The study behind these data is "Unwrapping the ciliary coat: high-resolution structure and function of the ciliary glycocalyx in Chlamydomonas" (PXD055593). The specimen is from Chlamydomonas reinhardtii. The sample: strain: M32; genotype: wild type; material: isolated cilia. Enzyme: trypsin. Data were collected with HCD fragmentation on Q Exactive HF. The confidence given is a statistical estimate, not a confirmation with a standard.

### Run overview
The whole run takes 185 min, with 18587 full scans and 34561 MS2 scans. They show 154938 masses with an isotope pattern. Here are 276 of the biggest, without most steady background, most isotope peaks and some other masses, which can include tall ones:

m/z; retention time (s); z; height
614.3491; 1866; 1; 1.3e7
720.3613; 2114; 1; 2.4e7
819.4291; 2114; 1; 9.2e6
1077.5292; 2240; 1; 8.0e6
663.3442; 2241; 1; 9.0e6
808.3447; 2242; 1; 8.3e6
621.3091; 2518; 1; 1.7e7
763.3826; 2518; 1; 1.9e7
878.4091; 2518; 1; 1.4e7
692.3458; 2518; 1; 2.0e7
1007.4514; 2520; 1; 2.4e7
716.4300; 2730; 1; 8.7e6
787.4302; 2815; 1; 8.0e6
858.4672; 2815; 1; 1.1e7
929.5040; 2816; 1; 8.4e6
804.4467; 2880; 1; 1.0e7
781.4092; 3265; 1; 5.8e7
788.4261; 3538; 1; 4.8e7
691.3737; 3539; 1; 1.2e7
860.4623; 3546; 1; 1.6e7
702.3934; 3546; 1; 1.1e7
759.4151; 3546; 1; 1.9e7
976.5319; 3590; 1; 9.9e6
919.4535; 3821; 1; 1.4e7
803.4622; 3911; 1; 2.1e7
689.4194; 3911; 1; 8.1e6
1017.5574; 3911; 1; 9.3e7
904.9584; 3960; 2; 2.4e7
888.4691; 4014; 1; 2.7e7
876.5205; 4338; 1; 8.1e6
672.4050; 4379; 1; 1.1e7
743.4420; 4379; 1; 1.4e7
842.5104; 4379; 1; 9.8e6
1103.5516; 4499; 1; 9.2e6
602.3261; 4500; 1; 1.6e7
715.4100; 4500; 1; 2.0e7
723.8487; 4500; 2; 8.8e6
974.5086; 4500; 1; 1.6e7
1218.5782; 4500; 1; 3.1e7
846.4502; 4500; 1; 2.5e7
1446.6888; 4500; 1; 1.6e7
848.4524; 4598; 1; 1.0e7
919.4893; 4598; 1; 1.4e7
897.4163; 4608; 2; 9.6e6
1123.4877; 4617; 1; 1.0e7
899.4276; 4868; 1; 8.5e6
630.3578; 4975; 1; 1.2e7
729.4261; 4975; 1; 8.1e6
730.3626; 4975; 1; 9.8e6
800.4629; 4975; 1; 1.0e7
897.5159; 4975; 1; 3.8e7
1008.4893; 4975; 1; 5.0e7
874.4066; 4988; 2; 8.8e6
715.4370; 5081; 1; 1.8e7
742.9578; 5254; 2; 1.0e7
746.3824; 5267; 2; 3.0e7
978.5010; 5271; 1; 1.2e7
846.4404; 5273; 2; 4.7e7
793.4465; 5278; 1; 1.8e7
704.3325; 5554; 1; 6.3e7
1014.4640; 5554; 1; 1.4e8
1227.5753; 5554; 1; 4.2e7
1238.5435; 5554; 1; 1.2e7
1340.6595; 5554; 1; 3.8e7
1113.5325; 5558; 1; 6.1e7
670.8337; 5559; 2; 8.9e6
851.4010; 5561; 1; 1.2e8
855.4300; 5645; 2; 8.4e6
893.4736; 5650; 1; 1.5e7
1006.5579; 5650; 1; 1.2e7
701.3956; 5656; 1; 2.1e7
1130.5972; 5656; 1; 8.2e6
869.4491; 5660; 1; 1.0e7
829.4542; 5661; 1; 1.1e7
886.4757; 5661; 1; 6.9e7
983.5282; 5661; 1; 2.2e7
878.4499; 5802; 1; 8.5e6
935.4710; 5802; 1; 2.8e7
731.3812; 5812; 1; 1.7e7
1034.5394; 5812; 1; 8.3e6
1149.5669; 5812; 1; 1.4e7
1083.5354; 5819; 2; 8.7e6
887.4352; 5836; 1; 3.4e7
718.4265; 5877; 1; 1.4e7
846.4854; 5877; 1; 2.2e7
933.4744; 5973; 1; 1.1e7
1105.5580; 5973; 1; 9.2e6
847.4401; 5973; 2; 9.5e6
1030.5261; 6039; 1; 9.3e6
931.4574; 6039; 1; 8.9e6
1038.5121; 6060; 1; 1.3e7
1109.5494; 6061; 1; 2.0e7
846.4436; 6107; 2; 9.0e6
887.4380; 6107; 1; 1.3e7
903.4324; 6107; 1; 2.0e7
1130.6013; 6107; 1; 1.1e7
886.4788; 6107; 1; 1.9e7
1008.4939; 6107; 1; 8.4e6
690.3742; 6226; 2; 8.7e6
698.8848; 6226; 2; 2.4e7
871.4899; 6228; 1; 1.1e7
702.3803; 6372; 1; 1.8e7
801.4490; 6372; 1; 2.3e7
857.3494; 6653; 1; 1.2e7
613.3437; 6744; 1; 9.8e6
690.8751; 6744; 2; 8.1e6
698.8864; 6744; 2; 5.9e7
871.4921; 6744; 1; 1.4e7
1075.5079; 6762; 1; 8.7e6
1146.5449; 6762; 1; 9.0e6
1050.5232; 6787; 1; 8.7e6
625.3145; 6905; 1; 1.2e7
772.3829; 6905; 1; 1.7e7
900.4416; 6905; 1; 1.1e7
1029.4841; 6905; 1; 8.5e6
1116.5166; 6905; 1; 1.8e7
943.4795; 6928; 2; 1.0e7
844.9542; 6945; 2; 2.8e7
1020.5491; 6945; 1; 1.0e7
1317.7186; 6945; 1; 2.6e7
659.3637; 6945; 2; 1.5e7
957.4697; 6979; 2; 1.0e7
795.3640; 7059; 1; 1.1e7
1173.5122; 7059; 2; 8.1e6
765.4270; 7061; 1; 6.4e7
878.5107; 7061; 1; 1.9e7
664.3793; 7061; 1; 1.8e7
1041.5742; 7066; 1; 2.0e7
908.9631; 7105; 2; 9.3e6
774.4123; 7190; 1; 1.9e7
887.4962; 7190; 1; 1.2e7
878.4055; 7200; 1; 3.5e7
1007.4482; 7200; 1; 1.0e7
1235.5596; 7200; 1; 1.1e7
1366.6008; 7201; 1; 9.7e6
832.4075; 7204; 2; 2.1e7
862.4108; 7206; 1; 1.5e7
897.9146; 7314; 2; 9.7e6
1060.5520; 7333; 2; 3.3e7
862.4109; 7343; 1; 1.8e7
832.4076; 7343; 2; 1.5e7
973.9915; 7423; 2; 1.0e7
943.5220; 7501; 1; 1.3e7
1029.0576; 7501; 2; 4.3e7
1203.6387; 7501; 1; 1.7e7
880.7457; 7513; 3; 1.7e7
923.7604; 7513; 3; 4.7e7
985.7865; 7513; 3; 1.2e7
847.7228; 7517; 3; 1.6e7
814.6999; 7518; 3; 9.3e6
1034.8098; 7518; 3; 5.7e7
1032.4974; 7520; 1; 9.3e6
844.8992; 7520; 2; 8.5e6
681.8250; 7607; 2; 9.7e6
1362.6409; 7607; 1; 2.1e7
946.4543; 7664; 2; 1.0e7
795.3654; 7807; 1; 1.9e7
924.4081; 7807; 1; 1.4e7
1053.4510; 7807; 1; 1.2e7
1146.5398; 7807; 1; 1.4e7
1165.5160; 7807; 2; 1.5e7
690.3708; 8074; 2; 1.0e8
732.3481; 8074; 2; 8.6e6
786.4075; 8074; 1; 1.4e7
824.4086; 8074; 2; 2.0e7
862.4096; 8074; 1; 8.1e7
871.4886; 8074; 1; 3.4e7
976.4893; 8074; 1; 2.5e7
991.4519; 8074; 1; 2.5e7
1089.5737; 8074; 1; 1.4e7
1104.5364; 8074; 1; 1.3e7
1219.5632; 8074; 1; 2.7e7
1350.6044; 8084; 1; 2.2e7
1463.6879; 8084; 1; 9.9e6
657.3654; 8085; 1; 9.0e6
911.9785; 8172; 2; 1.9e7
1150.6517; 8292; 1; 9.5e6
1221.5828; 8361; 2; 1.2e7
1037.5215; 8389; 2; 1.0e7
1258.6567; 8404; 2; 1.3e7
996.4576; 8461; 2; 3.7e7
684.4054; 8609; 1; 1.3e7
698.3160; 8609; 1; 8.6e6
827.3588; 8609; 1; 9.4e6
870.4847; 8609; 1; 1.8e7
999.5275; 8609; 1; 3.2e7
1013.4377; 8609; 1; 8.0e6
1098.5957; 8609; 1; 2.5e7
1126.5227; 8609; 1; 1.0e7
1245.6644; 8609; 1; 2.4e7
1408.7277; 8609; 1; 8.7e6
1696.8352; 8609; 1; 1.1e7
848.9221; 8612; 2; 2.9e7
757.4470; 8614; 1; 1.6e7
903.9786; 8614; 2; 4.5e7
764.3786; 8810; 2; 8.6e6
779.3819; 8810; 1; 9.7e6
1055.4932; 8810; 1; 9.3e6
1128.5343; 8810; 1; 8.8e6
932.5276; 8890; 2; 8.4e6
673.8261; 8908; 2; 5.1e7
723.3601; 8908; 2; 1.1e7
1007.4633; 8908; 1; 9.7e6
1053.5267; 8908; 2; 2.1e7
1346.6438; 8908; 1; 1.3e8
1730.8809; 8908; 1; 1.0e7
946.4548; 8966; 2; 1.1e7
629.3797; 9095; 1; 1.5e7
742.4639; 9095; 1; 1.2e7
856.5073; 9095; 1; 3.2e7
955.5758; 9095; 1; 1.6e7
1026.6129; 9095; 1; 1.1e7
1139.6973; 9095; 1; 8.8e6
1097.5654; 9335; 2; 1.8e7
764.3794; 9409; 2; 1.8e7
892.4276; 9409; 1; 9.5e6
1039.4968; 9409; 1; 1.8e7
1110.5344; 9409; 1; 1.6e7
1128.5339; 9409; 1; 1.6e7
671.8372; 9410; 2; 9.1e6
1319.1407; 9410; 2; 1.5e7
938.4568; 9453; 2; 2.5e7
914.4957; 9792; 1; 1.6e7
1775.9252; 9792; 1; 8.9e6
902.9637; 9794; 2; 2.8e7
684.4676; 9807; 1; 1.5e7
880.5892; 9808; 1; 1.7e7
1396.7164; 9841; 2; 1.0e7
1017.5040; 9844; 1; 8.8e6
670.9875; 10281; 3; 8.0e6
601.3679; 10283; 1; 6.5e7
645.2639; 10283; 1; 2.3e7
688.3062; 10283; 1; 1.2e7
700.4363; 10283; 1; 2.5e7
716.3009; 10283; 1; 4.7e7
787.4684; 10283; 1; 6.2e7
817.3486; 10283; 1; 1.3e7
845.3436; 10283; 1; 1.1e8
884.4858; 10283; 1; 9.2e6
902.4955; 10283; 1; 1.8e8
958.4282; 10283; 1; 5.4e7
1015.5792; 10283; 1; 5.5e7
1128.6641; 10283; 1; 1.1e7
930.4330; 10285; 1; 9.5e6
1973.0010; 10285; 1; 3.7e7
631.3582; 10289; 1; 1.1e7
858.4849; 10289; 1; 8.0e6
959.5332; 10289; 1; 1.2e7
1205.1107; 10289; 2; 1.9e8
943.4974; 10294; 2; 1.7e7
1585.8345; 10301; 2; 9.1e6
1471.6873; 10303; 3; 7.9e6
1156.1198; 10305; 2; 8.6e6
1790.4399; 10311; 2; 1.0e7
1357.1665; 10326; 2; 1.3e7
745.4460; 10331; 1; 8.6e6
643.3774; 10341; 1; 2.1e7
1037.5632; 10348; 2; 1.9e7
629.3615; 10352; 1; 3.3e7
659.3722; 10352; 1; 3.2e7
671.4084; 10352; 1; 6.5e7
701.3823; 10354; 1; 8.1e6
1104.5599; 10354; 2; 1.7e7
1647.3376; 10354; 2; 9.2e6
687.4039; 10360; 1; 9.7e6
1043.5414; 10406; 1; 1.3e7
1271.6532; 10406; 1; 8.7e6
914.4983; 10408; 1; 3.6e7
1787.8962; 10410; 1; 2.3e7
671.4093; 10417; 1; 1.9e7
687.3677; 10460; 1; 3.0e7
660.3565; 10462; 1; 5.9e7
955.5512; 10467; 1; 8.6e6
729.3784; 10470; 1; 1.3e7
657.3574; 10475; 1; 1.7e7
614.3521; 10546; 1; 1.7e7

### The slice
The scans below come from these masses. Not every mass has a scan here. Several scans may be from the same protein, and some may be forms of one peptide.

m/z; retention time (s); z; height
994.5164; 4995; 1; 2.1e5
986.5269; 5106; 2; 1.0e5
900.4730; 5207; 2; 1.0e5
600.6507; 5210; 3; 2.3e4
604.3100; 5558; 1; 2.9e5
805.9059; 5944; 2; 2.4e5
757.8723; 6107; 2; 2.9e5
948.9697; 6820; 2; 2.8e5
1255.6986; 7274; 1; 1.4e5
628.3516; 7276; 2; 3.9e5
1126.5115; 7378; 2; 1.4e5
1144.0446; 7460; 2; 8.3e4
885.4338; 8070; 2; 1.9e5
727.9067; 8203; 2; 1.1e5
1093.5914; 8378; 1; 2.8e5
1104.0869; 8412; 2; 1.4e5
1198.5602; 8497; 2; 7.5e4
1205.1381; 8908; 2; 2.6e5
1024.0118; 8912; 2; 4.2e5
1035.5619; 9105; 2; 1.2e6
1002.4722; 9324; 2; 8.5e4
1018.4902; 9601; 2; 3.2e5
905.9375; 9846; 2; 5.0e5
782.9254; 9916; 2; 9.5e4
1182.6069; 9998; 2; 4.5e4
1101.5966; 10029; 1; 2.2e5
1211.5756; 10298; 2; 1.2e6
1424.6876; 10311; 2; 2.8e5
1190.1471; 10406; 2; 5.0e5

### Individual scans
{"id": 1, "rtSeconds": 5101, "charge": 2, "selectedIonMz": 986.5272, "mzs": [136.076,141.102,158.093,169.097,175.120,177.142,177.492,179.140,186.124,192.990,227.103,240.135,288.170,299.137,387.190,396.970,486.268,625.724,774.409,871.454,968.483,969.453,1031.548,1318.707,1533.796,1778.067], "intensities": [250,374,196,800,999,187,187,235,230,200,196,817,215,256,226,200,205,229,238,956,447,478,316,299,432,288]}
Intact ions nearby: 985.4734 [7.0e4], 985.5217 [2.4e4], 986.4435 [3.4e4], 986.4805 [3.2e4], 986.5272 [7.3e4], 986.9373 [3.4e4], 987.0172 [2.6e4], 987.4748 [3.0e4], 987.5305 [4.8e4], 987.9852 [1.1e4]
Candidates, best first:
  APAAQGSATSVGSLSSPVSAAR - very likely
Protein: VIT domain-containing protein (CHLRE_06g297800v5, A0A2K3DQQ3)
Peak labels:
175.120 y1
774.409 y8
1031.548 y11
1318.707 y14
1533.796 y17
169.097 b2
240.135 b3
158.093 y1-NH3
486.268 y5-NH3
141.102 a2

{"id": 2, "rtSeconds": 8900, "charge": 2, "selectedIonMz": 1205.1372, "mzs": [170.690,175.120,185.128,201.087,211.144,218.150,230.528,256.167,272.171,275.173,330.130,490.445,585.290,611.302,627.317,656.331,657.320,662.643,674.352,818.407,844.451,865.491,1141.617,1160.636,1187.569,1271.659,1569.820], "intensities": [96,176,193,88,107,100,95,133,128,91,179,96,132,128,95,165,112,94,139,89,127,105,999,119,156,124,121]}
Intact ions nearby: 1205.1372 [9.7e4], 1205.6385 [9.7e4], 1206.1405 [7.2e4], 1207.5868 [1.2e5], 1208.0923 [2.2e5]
Candidates, best first:
  LAAAEEALAGLQGGELAAVQEQAAK - very likely
Protein: Uncharacterized protein (CHLRE_18g749797v5, A0A2K3CNK3)
Peak labels:
218.150 y2
674.352 y6
844.451 y8
1271.659 y13
1569.820 y16
185.128 b2
256.167 b3
585.290 b6
656.331 b7
657.320 y6-NH3
627.317 y13-H2O^2
330.130 int AEE

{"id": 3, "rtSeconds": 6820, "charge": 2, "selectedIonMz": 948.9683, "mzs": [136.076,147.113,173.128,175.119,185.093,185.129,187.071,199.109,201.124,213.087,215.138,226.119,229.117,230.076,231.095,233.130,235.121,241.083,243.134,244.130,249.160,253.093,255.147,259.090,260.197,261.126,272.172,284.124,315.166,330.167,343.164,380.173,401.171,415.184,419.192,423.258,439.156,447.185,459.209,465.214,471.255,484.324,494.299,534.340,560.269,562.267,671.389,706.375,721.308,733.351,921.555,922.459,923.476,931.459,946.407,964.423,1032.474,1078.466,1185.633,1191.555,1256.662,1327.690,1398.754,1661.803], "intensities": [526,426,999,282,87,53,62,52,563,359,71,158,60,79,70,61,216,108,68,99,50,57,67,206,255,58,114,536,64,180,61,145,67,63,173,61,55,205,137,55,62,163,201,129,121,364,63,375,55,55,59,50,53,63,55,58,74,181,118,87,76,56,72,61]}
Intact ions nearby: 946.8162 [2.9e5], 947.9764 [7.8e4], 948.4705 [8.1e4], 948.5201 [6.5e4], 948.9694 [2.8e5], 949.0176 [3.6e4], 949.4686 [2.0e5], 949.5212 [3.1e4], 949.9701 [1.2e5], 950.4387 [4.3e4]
Candidates, best first:
  SLEEFDKDNIPDAYIK - near certain
Protein: AAA+ ATPase domain-containing protein (CHLRE_14g627576v5, A0A2K3CYE9)
Peak labels:
147.113 y1
260.197 y2
423.258 y3
494.299 y4
706.375 y6
201.124 b2
330.167 b3
459.209 b4
721.308 b6
964.423 b8
1078.466 b9
1191.555 b10
946.407 b8-H2O
173.128 a2
185.093 int PD-CO
187.071 int DA
213.087 int PD
215.138 int LE-CO
230.076 int DN
243.134 int LE
244.130 int DK
284.124 int PDA
343.164 int DNI
447.185 int PDAY
471.255 int KDNI
560.269 int PDAYI
136.076 Imm-Y

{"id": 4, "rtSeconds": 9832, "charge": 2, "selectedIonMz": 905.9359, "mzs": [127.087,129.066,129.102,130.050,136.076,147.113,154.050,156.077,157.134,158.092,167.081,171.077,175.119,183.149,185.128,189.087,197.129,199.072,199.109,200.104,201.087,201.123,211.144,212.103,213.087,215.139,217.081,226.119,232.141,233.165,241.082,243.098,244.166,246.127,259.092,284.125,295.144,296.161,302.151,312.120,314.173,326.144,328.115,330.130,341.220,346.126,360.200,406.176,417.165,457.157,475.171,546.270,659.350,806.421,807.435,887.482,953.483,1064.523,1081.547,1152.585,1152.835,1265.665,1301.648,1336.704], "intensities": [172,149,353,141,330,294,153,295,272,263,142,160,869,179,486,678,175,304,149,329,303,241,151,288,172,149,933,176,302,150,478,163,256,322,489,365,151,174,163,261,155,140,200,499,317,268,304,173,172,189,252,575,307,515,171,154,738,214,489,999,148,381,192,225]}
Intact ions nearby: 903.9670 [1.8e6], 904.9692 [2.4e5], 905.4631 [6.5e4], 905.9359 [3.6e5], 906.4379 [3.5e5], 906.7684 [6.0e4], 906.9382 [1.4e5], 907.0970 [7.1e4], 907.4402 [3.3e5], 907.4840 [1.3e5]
Candidates, best first:
  SEEEALAQFFLGEQGR - near certain
Protein: Kinesin-like protein KLP1 (KLP1, P46870)
Peak labels:
175.119 y1
232.141 y2
360.200 y3
546.270 y5
659.350 y6
806.421 y7
953.483 y8
1081.547 y9
1152.585 y10
1265.665 y11
1336.704 y12
217.081 b2
346.126 b3
475.171 b4
158.092 y1-NH3
1064.523 y9-NH3
199.072 b2-H2O
328.115 b3-H2O
457.157 b4-H2O
189.087 a2
157.134 int AL-CO
185.128 int AL
200.104 int AQ
201.087 int EA
241.082 int EE-H2O
259.092 int EE
295.144 int FF
296.161 int EAL-H2O
312.120 int EEA-H2O
314.173 int EAL
330.130 int EEA

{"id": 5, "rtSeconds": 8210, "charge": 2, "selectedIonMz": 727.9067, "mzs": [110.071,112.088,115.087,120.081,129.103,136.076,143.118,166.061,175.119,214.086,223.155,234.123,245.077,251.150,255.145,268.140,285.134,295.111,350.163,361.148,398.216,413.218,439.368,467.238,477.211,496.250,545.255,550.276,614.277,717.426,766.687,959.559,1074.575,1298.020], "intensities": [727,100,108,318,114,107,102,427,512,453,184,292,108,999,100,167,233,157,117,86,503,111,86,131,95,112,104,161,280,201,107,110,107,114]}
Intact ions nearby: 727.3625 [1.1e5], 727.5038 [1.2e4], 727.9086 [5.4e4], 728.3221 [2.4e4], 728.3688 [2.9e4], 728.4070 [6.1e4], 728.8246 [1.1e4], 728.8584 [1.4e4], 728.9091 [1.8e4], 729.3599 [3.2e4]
Candidates, best first:
  (pyro)-QRIDELSSALALR - very likely
Protein: Kinesin-like protein KLP1 (KLP1, P46870)
Peak labels:
175.119 y1
717.426 y7
959.559 y9
1074.575 y10
268.140 b2
496.250 b4
112.088 Imm-R-NH3

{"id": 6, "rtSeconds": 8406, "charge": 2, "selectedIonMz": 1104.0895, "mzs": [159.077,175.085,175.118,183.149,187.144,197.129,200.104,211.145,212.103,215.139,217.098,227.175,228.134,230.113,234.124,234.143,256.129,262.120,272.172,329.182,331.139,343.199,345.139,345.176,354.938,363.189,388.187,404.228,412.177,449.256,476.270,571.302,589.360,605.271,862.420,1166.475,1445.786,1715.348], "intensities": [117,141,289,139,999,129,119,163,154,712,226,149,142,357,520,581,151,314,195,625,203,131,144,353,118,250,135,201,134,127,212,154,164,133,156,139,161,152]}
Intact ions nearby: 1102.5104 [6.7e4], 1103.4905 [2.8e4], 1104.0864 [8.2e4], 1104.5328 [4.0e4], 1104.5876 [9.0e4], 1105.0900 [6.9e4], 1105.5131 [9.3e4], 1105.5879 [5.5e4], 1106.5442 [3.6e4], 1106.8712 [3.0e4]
Candidates, best first:
  TINFSAQTQAVDTQLLIESK - very likely
Protein: AAA+ ATPase domain-containing protein (CHLRE_14g627576v5, A0A2K3CYE9)
Peak labels:
234.143 y2
363.189 y3
476.270 y4
589.360 y5
1445.786 y13
215.139 b2
329.182 b3
345.176 y3-H2O
197.129 b2-H2O
187.144 a2
159.077 int SA
200.104 int AQ
212.103 int QT-H2O
227.175 int LL
228.134 int IN
230.113 int QT
234.124 int NF-CO
262.120 int NF
343.199 int TQL
345.139 int DTQ

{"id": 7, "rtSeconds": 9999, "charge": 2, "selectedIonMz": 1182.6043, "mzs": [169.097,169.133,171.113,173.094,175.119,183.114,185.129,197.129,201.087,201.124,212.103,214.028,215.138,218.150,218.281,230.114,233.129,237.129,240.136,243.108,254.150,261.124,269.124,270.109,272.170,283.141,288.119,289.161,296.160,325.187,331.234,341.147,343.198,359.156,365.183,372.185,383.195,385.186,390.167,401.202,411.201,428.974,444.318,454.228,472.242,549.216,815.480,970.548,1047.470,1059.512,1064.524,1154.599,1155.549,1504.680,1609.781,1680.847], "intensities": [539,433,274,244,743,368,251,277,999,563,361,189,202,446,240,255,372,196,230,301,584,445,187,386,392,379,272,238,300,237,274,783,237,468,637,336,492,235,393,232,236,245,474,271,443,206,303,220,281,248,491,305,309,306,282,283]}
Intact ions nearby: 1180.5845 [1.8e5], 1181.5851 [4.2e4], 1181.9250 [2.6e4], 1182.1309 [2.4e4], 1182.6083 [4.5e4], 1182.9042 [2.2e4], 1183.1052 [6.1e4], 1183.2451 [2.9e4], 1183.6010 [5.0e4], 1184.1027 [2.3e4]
Candidates, best first:
  EAISAISTEATQEM(ox)ALEELLAK - very likely
Protein: AAA+ ATPase domain-containing protein (CHLRE_14g627576v5, A0A2K3CYE9)
Peak labels:
218.150 y2
331.234 y3
444.318 y4
815.480 y7
201.087 b2
401.202 b4
472.242 b5
201.124 y2-NH3
296.160 b3-H2O
383.195 b4-H2O
454.228 b5-H2O
173.094 a2
341.147 int TQE-H2O
343.198 int AISA
359.156 int TQE

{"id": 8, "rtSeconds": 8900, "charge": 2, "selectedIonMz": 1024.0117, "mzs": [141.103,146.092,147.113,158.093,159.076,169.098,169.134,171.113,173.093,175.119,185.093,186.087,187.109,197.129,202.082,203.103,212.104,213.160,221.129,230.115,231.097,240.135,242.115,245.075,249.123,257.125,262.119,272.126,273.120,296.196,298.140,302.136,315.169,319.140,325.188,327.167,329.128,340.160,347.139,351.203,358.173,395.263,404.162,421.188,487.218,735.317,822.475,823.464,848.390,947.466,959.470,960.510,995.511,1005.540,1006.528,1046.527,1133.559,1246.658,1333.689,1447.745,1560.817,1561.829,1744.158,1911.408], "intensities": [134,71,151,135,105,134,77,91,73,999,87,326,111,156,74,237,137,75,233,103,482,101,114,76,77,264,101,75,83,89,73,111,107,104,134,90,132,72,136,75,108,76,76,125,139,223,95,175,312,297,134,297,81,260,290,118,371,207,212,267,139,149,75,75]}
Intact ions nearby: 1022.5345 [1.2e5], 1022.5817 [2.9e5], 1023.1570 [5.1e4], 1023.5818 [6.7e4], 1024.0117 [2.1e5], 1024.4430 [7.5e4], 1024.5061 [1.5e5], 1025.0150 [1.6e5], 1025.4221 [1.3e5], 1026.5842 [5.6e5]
Candidates, best first:
  TEAGQLNSLSVVLGQEMDR - near certain
Protein: AAA+ ATPase domain-containing protein (CHLRE_14g627576v5, A0A2K3CYE9)
Peak labels:
175.119 y1
421.188 y3
735.317 y6
848.390 y7
947.466 y8
1046.527 y9
1133.559 y10
1246.658 y11
1333.689 y12
1447.745 y13
1560.817 y14
231.097 b2
302.136 b3
487.218 b5
158.093 y1-NH3
273.120 y2-NH3
404.162 y3-NH3
203.103 a2
169.098 int SV-H2O
171.113 int LG
186.087 int GQ
187.109 int SV
202.082 int NS
213.160 int VL
257.125 int AGQ
315.169 int LNS
1561.829 y14+i

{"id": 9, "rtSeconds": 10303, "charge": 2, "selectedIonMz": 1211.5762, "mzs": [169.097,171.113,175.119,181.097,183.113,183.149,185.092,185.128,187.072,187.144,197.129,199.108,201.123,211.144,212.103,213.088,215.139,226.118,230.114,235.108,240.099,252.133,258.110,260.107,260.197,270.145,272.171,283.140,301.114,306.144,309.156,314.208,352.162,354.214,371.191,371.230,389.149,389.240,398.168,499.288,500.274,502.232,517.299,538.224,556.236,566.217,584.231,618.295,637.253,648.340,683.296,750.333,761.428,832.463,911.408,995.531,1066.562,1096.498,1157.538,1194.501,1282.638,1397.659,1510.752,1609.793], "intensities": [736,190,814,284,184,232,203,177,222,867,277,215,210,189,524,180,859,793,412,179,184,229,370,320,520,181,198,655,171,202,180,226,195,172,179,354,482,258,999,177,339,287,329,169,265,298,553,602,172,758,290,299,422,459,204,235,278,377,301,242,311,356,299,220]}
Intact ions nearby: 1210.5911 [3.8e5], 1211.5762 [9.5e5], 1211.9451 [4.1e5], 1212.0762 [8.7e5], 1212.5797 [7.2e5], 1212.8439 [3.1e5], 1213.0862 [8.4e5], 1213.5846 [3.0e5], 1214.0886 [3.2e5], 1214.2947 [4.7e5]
Candidates, best first:
  GATPAGGDGEVLDSEAYALMQELK - near certain
Protein: Kinesin-like protein KLP1 (KLP1, P46870)
Peak labels:
260.197 y2
389.240 y3
517.299 y4
648.340 y5
761.428 y6
832.463 y7
995.531 y8
1066.562 y9
1282.638 y11
1397.659 y12
1510.752 y13
230.114 b3
371.230 y3-H2O
499.288 y4-H2O
500.274 y4-NH3
212.103 b3-H2O
309.156 b4-H2O
226.118 int PAG
252.133 int ATP-H2O
270.145 int ATP
283.140 int PAGG
301.114 int AGGD
306.144 int AYA
371.191 int QEL
389.149 int MQE
398.168 int PAGGD
502.232 int LMQE

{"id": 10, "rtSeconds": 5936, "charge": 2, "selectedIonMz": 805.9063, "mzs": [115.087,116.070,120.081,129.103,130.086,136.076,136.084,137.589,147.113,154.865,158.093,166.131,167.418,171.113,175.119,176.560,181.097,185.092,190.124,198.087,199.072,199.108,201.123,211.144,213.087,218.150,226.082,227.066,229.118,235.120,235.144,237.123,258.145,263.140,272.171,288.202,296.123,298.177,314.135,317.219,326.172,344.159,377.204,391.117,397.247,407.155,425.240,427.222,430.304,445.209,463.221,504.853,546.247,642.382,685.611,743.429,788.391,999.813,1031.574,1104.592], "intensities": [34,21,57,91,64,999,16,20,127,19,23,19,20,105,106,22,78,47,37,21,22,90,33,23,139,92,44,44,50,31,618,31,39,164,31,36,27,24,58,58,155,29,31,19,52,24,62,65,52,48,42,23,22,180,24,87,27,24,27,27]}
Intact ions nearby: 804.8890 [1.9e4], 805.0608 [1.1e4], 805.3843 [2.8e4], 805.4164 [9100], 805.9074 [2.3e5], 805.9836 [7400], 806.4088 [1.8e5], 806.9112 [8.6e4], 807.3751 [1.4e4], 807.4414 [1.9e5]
Candidates, best first:
  YVEDPTYTPDLVAK - near certain
Protein: AAA+ ATPase domain-containing protein (CHLRE_14g627576v5, A0A2K3CYE9)
Peak labels:
147.113 y1
218.150 y2
317.219 y3
430.304 y4
642.382 y6
743.429 y7
1104.592 y10
263.140 b2
129.103 y1-H2O
130.086 y1-NH3
201.123 y2-NH3
235.144 a2
171.113 int VA
181.097 int PT-H2O
185.092 int DP-CO
199.108 int PT
213.087 int DP
229.118 int VE
296.123 int DPT-H2O
314.135 int DPT
326.172 int PDL
425.240 int PDLV
427.222 int TPDL
463.221 int PTYT
136.076 Imm-Y

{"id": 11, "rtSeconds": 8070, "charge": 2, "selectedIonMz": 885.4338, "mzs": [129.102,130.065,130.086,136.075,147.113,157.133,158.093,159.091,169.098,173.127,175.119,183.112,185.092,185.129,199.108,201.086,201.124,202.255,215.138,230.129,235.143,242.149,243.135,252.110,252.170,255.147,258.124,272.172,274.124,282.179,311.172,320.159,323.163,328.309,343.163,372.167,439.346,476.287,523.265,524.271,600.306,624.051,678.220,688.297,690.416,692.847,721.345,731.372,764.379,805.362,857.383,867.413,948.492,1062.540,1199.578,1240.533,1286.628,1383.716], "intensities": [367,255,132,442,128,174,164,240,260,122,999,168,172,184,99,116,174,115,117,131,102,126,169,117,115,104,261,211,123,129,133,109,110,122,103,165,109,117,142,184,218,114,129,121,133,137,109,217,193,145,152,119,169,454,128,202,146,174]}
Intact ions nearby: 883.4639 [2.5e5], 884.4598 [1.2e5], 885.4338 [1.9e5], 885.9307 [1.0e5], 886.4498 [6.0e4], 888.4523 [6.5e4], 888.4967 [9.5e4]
Candidates, best first:
  WAEPSHNEETLSTLR - near certain
Protein: Kinesin-like protein KLP1 (KLP1, P46870)
Peak labels:
175.119 y1
476.287 y4
690.416 y6
948.492 y8
1062.540 y9
1199.578 y10
600.306 y10^2
1286.628 y11
258.124 b2
158.093 y1-NH3
523.265 y9-NH3^2
230.129 a2
159.091 Imm-W

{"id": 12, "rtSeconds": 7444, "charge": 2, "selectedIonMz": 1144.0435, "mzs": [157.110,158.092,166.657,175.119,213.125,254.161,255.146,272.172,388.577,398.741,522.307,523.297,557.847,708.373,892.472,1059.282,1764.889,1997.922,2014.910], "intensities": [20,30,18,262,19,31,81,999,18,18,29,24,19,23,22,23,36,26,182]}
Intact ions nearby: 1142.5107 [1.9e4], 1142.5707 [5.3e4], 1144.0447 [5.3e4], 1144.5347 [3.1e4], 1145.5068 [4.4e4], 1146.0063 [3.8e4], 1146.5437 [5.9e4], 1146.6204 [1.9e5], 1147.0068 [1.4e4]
Candidates, best first:
  GRGLSMHTHQNN(deam)ANSRHDPR via the M+1 peak - long shot
  GRGLSMHTHQNNAN(deam)SRHDPR via the M+1 peak - long shot
  GRGLSMHTHQN(deam)NANSRHDPR via the M+1 peak - long shot
  GRGLSMHTHQ(deam)NNANSRHDPR via the M+1 peak - long shot
Protein: VIT domain-containing protein (CHLRE_06g297800v5, A0A2K3DQQ3), if the peptide is right
Peak labels (best match):
175.119 y1
272.172 y2
2014.910 b18
157.110 y1-H2O
158.092 y1-NH3
254.161 y2-H2O
255.146 y2-NH3
1997.922 y17-H2O

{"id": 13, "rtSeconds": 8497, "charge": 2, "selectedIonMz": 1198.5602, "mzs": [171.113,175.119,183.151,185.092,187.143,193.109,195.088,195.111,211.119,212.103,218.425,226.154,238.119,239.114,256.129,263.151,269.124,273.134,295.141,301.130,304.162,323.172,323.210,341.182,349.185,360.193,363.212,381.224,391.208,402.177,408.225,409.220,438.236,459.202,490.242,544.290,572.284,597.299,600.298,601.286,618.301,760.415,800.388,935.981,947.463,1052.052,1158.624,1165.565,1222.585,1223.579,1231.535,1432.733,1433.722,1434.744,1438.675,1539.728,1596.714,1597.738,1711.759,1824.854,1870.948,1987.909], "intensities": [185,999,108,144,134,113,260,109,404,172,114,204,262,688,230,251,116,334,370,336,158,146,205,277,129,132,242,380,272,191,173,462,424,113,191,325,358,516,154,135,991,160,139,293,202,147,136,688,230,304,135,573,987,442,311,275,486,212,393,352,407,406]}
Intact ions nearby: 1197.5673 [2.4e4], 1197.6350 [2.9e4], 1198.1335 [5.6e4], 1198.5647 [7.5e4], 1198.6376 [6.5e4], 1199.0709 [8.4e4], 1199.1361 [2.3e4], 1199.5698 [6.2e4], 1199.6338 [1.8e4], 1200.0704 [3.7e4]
Candidates, best first:
  GITHYLDGTSADFATLDQWER - near certain
Protein: AAA+ ATPase domain-containing protein (CHLRE_14g627576v5, A0A2K3CYE9)
Peak labels:
175.119 y1
304.162 y2
490.242 y3
618.301 y4
947.463 y7
1165.565 y9
1438.675 y12
1711.759 y15
1824.854 y16
1987.909 y17
171.113 b2
409.220 b4
572.284 b5
800.388 b7
391.208 b4-H2O
381.224 a4
544.290 a5
402.177 int THY

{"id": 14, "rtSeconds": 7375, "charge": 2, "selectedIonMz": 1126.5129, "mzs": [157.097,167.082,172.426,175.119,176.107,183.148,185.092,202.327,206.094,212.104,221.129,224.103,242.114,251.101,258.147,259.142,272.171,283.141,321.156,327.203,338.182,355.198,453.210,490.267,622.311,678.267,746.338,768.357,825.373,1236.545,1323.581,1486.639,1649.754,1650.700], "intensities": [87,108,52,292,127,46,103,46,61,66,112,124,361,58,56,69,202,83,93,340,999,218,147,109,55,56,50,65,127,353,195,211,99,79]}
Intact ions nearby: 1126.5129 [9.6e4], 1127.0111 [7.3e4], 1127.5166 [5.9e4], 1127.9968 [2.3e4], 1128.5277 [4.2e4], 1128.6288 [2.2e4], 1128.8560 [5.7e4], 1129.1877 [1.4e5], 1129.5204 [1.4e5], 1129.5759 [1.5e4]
Candidates, best first:
  FTPSGLYYSPNAEGSLDDYR - very likely
Protein: AAA+ ATPase domain-containing protein (CHLRE_14g627576v5, A0A2K3CYE9)
Peak labels:
175.119 y1
338.182 y2
453.210 y3
768.357 y6
825.373 y7
1236.545 y11
1323.581 y12
1486.639 y13
321.156 y2-NH3
221.129 a2
157.097 int PS-CO
167.082 int PS-H2O
185.092 int PS
212.104 int PN
224.103 int PSG-H2O
242.114 int PSG
251.101 int YS
258.147 int SGL
283.141 int PNA
355.198 int PSGL

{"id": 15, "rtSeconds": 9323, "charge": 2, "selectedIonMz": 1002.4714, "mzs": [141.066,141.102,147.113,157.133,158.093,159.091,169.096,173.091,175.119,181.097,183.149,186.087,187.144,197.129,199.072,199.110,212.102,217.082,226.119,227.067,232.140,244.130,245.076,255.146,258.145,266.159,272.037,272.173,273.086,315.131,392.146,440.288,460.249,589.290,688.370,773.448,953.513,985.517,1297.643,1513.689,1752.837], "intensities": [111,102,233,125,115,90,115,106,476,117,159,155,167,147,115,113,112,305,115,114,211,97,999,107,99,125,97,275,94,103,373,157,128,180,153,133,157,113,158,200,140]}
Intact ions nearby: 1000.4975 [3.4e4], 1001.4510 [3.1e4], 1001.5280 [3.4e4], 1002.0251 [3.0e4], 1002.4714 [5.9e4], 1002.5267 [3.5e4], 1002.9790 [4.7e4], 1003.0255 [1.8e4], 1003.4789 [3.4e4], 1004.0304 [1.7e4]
Candidates, best first:
  DEFVSEQSEHKVEVEGR - near certain
Protein: AAA+ ATPase domain-containing protein (CHLRE_14g627576v5, A0A2K3CYE9)
Peak labels:
175.119 y1
232.140 y2
460.249 y4
589.290 y5
688.370 y6
953.513 y8
1297.643 y11
245.076 b2
392.146 b3
158.093 y1-NH3
227.067 b2-H2O
217.082 a2
266.159 int HK

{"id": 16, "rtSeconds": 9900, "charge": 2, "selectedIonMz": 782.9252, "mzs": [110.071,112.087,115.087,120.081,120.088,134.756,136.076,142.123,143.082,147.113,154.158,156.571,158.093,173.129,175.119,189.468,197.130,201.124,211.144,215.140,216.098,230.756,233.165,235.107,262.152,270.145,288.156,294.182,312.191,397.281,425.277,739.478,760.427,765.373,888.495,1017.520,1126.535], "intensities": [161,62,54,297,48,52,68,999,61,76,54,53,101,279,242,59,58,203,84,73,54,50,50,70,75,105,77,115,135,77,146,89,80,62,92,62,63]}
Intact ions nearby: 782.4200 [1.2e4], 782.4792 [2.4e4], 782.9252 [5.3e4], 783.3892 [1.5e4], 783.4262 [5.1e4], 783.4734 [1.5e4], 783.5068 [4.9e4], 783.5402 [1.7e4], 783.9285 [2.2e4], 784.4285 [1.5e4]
Candidates, best first:
  SLSFLEQTVNALSR - near certain
Protein: Kinesin-like protein KLP1 (KLP1, P46870)
Peak labels:
175.119 y1
262.152 y2
760.427 y7
888.495 y8
201.124 b2
288.156 b3
158.093 y1-NH3
270.145 b3-H2O
173.129 a2
112.087 Imm-R-NH3
120.081 Imm-F

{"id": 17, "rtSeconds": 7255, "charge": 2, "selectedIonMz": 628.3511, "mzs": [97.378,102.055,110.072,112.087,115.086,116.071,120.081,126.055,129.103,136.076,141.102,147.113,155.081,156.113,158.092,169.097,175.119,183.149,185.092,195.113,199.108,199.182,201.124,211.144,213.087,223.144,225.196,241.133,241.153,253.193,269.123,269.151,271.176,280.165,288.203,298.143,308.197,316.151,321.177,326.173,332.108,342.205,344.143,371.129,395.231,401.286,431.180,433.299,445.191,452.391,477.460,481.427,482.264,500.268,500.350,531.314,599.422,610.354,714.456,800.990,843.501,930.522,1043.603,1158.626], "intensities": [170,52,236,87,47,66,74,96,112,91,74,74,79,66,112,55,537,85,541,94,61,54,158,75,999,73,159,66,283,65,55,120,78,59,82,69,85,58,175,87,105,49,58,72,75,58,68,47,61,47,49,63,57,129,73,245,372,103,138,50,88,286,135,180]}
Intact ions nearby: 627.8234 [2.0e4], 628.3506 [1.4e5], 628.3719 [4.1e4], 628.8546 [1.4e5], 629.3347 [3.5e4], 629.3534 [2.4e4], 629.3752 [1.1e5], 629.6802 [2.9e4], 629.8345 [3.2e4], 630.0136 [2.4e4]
Candidates, best first:
  PDLSEDVVLIR - near certain
Protein: AAA+ ATPase domain-containing protein (CHLRE_14g627576v5, A0A2K3CYE9)
Peak labels:
175.119 y1
288.203 y2
401.286 y3
500.350 y4
599.422 y5
714.456 y6
843.501 y7
930.522 y8
1043.603 y9
1158.626 y10
213.087 b2
326.173 b3
158.092 y1-NH3
271.176 y2-NH3
185.092 a2
201.124 int LS
316.151 int DLS
332.108 int SED
344.143 int EDV
445.191 int DLSE
102.055 Imm-E
112.087 Imm-R-NH3

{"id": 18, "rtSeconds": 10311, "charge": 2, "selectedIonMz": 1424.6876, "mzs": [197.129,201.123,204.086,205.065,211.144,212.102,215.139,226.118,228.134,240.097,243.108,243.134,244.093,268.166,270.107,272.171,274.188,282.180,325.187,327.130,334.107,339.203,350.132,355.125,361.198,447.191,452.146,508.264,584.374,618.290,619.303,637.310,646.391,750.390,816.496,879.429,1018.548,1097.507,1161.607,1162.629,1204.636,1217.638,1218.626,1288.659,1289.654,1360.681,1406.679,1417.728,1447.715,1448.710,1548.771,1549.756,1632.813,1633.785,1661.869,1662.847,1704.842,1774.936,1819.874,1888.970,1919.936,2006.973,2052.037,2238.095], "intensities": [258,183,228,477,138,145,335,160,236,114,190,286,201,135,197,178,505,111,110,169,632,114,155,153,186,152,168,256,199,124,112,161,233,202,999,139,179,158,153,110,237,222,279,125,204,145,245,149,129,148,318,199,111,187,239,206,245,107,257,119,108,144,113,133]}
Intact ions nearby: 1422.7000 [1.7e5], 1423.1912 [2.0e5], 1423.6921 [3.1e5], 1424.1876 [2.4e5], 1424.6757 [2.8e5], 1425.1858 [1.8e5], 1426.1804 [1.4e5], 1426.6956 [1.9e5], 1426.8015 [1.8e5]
Candidates, best first:
  M(ox)GELYGEYNLLTNEWSDGLGSTLIR via the M+1 peak - near certain
Protein: AAA+ ATPase domain-containing protein (CHLRE_14g627576v5, A0A2K3CYE9)
Peak labels:
646.391 y6
816.496 y8
1018.548 y10
1204.636 y11
1447.715 y13
1548.771 y14
1661.869 y15
1774.936 y16
1888.970 y17
2052.037 y18
2238.095 y20
205.065 b2
334.107 b3
447.191 b4
270.107 b3-CH4SO
228.134 int GLG
350.132 int YGE
1448.710 y13+i

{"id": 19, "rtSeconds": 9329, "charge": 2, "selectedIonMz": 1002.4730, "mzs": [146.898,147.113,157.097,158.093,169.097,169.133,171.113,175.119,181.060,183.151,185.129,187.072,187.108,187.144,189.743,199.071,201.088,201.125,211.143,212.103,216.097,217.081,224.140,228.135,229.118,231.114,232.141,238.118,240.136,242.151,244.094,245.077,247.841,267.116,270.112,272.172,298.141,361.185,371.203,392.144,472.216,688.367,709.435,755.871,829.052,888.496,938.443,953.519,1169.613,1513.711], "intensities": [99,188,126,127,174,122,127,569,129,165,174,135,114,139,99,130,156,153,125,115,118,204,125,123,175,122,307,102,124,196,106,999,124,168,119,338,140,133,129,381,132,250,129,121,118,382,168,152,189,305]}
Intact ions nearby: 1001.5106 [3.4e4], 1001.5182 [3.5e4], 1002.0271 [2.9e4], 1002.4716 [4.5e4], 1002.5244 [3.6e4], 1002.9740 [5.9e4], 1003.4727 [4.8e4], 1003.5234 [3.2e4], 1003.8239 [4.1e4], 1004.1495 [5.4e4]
Same precursor as scan 15 and at about the same time. The peaks in common include scan 15's b2, b3, y1, y2, y6 and y8.
Candidates, best first:
  DEFVSEQSEHKVEVEGR - near certain
Protein: AAA+ ATPase domain-containing protein (CHLRE_14g627576v5, A0A2K3CYE9)
Peak labels:
175.119 y1
232.141 y2
361.185 y3
688.367 y6
953.519 y8
1169.613 y10
1513.711 y13
245.077 b2
392.144 b3
158.093 y1-NH3
217.081 a2

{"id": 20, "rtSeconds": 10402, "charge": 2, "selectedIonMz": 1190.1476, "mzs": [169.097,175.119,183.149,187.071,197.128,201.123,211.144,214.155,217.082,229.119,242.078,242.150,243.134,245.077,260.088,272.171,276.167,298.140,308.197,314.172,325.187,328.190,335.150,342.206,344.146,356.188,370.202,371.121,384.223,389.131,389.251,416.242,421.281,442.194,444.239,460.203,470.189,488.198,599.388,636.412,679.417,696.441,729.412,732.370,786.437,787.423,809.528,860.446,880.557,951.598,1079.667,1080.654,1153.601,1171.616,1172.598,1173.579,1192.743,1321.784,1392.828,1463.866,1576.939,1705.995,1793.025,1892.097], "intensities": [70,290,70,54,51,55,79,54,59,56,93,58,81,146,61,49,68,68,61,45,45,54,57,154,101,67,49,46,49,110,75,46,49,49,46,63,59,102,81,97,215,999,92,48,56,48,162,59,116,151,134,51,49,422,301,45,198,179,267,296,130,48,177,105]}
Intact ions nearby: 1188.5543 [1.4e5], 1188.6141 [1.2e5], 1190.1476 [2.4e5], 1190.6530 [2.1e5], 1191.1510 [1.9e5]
Candidates, best first:
  GSDEVVSELAAELQAALPPLLTR - near certain
Protein: AAA+ ATPase domain-containing protein (CHLRE_14g627576v5, A0A2K3CYE9)
Peak labels:
175.119 y1
276.167 y2
389.251 y3
599.388 y5
696.441 y6
809.528 y7
880.557 y8
951.598 y9
1079.667 y10
1192.743 y11
1321.784 y12
1392.828 y13
1463.866 y14
1576.939 y15
1705.995 y16
1793.025 y17
1892.097 y18
260.088 b3
389.131 b4
488.198 b5
679.417 y6-NH3
242.078 b3-H2O
371.121 b4-H2O
470.189 b5-H2O
460.203 a5
183.149 int LP-CO
201.123 int EV-CO
211.144 int LP
214.155 int LQ-CO
217.082 int SE
229.119 int EV
242.150 int LQ
243.134 int EL
245.077 int DE
308.197 int LPP
314.172 int ELA
344.146 int DEV
384.223 int LQAA
421.281 int LPPL

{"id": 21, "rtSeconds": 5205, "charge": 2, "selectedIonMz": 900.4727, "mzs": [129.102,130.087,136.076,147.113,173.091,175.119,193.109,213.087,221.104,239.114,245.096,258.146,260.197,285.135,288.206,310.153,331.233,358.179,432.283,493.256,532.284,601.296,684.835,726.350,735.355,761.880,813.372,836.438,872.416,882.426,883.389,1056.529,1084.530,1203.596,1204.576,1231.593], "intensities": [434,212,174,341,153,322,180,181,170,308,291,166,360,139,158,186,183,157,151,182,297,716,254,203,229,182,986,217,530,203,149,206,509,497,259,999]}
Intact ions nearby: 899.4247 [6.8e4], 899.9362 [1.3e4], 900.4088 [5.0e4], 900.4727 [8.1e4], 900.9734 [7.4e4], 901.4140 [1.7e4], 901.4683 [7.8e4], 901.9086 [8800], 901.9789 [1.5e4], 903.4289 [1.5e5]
Candidates, best first:
  ISERDPDSLAFHTALK - near certain
Protein: Kinesin-like protein KLP1 (KLP1, P46870)
Peak labels:
147.113 y1
260.197 y2
331.233 y3
432.283 y4
601.296 b5
813.372 b7
1084.530 b10
1231.593 b11
684.835 b12^2
735.355 b13^2
129.102 y1-H2O
130.087 y1-NH3
883.389 b8-NH3
726.350 b13-H2O^2
761.880 b14-H2O^2
1056.529 a10
1203.596 a11
173.091 int TA
213.087 int DP
221.104 int HT-H2O
239.114 int HT
285.135 int FH
310.153 int HTA

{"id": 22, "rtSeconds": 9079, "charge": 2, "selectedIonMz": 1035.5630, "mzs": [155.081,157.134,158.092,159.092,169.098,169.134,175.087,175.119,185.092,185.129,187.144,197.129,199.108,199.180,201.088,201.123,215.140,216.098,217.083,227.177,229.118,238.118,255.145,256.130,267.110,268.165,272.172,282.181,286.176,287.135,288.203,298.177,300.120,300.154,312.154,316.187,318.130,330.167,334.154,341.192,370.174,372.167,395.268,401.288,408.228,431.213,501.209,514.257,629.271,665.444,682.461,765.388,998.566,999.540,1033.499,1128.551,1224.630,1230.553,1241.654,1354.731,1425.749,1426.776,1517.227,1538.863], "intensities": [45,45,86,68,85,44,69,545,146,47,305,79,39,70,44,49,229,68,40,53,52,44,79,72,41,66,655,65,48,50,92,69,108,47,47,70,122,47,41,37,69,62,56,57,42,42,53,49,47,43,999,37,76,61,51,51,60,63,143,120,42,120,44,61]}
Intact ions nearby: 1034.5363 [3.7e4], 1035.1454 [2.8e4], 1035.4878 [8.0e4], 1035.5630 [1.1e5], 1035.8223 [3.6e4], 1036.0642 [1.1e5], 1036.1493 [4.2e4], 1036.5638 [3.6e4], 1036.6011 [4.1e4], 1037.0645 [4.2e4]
Candidates, best first:
  TLTTDLALNESNDPALLLR - near certain
Protein: Kinesin-like protein KLP1 (KLP1, P46870)
Peak labels:
175.119 y1
288.203 y2
401.288 y3
682.461 y6
998.566 y9
1241.654 y11
1354.731 y12
1538.863 y14
215.140 b2
316.187 b3
158.092 y1-NH3
1224.630 y11-NH3
197.129 b2-H2O
298.177 b3-H2O
514.257 b5-H2O
187.144 a2
157.134 int LA-CO
169.098 int PA
185.129 int LA
199.180 int LL-CO
201.123 int DL-CO
217.083 int TD
227.177 int LL
229.118 int DL
282.181 int PAL
300.120 int TTD-H2O
300.154 int DLA
312.154 int TDL-H2O
318.130 int TTD
330.167 int TDL
395.268 int PALL
431.213 int LTTD

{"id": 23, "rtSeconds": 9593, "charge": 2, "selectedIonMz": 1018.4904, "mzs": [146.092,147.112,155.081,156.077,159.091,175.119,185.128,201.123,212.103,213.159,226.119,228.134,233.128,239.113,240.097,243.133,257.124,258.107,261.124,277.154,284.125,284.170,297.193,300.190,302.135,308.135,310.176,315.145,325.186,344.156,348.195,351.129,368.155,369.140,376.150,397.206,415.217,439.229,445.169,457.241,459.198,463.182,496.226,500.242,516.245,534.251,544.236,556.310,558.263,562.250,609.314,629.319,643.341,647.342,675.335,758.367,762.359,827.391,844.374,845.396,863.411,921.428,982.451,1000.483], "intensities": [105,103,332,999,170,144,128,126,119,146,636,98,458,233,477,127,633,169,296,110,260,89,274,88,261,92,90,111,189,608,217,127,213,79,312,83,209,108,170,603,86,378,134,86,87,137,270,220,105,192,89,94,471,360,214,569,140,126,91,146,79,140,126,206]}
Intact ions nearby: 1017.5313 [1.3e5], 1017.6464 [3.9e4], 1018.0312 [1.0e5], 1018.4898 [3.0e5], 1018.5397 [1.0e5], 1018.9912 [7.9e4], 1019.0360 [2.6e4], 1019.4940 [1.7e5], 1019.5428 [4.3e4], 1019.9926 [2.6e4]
Candidates, best first:
  PGAVYTLDEFVSEQSEHK - toss-up
Protein: AAA+ ATPase domain-containing protein (CHLRE_14g627576v5, A0A2K3CYE9), if the peptide is right
Peak labels:
147.112 y1
284.170 y2
500.242 y4
844.374 y7
155.081 b2
226.119 b3
325.186 b4
297.193 a4

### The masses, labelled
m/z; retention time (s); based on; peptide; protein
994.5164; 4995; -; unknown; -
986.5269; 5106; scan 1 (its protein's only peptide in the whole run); APAAQGSATSVGSLSSPVSAAR; VIT domain-containing protein (A0A2K3DQQ3) (rests on one peptide)
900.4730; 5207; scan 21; ISERDPDSLAFHTALK; KLP1
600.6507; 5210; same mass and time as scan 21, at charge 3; ISERDPDSLAFHTALK; KLP1
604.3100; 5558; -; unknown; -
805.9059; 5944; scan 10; YVEDPTYTPDLVAK; AAA+ ATPase domain-containing protein (A0A2K3CYE9)
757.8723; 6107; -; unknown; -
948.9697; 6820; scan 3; SLEEFDKDNIPDAYIK; AAA+ ATPase domain-containing protein (A0A2K3CYE9)
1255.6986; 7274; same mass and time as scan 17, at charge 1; PDLSEDVVLIR; AAA+ ATPase domain-containing protein (A0A2K3CYE9)
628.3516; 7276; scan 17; PDLSEDVVLIR; AAA+ ATPase domain-containing protein (A0A2K3CYE9)
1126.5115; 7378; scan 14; FTPSGLYYSPNAEGSLDDYR; AAA+ ATPase domain-containing protein (A0A2K3CYE9)
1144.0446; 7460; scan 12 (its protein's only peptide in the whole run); GRGLSMHTHQNN(deam)ANSRHDPR via the M+1 peak (only a guess); VIT domain-containing protein (A0A2K3DQQ3), if the peptide is right (rests on one peptide)
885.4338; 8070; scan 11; WAEPSHNEETLSTLR; KLP1
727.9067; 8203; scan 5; (pyro)-QRIDELSSALALR; KLP1
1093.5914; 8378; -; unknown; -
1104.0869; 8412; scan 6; TINFSAQTQAVDTQLLIESK; AAA+ ATPase domain-containing protein (A0A2K3CYE9)
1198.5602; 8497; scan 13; GITHYLDGTSADFATLDQWER; AAA+ ATPase domain-containing protein (A0A2K3CYE9)
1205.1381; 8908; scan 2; LAAAEEALAGLQGGELAAVQEQAAK; Uncharacterized protein (A0A2K3CNK3)
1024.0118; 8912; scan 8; TEAGQLNSLSVVLGQEMDR; AAA+ ATPase domain-containing protein (A0A2K3CYE9)
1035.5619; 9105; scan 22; TLTTDLALNESNDPALLLR; KLP1
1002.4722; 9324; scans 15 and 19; DEFVSEQSEHKVEVEGR; AAA+ ATPase domain-containing protein (A0A2K3CYE9)
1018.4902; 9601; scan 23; PGAVYTLDEFVSEQSEHK (uncertain); AAA+ ATPase domain-containing protein (A0A2K3CYE9), if the peptide is right
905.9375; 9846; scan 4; SEEEALAQFFLGEQGR; KLP1
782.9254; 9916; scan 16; SLSFLEQTVNALSR; KLP1
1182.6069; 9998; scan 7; EAISAISTEATQEM(ox)ALEELLAK; AAA+ ATPase domain-containing protein (A0A2K3CYE9)
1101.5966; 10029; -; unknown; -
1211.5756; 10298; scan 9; GATPAGGDGEVLDSEAYALMQELK; KLP1
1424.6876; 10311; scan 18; M(ox)GELYGEYNLLTNEWSDGLGSTLIR via the M+1 peak; AAA+ ATPase domain-containing protein (A0A2K3CYE9)
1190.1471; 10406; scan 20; GSDEVVSELAAELQAALPPLLTR; AAA+ ATPase domain-containing protein (A0A2K3CYE9)

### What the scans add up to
- Scans 3, 6, 7, 8, 10, 13, 14, 15, 17, 18, 19 and 20: 11 peptides of AAA+ ATPase domain-containing protein (CHLRE_14g627576v5, A0A2K3CYE9). These scans cover residues 207-227, 311-327, 1068-1089, 1705-1715, 1840-1864, 2171-2190, 2890-2905, 2910-2923, 3824-3843, 3895-3917 and 3928-3946 of its 4191 residues. Scan 23 may belong here too.
- Scans 4, 5, 9, 11, 16, 21 and 22: 7 peptides of Kinesin-like protein KLP1 (KLP1, P46870). These scans cover residues 183-198, 267-280, 313-327, 334-352, 599-611, 613-636 and 721-736 of its 776 residues.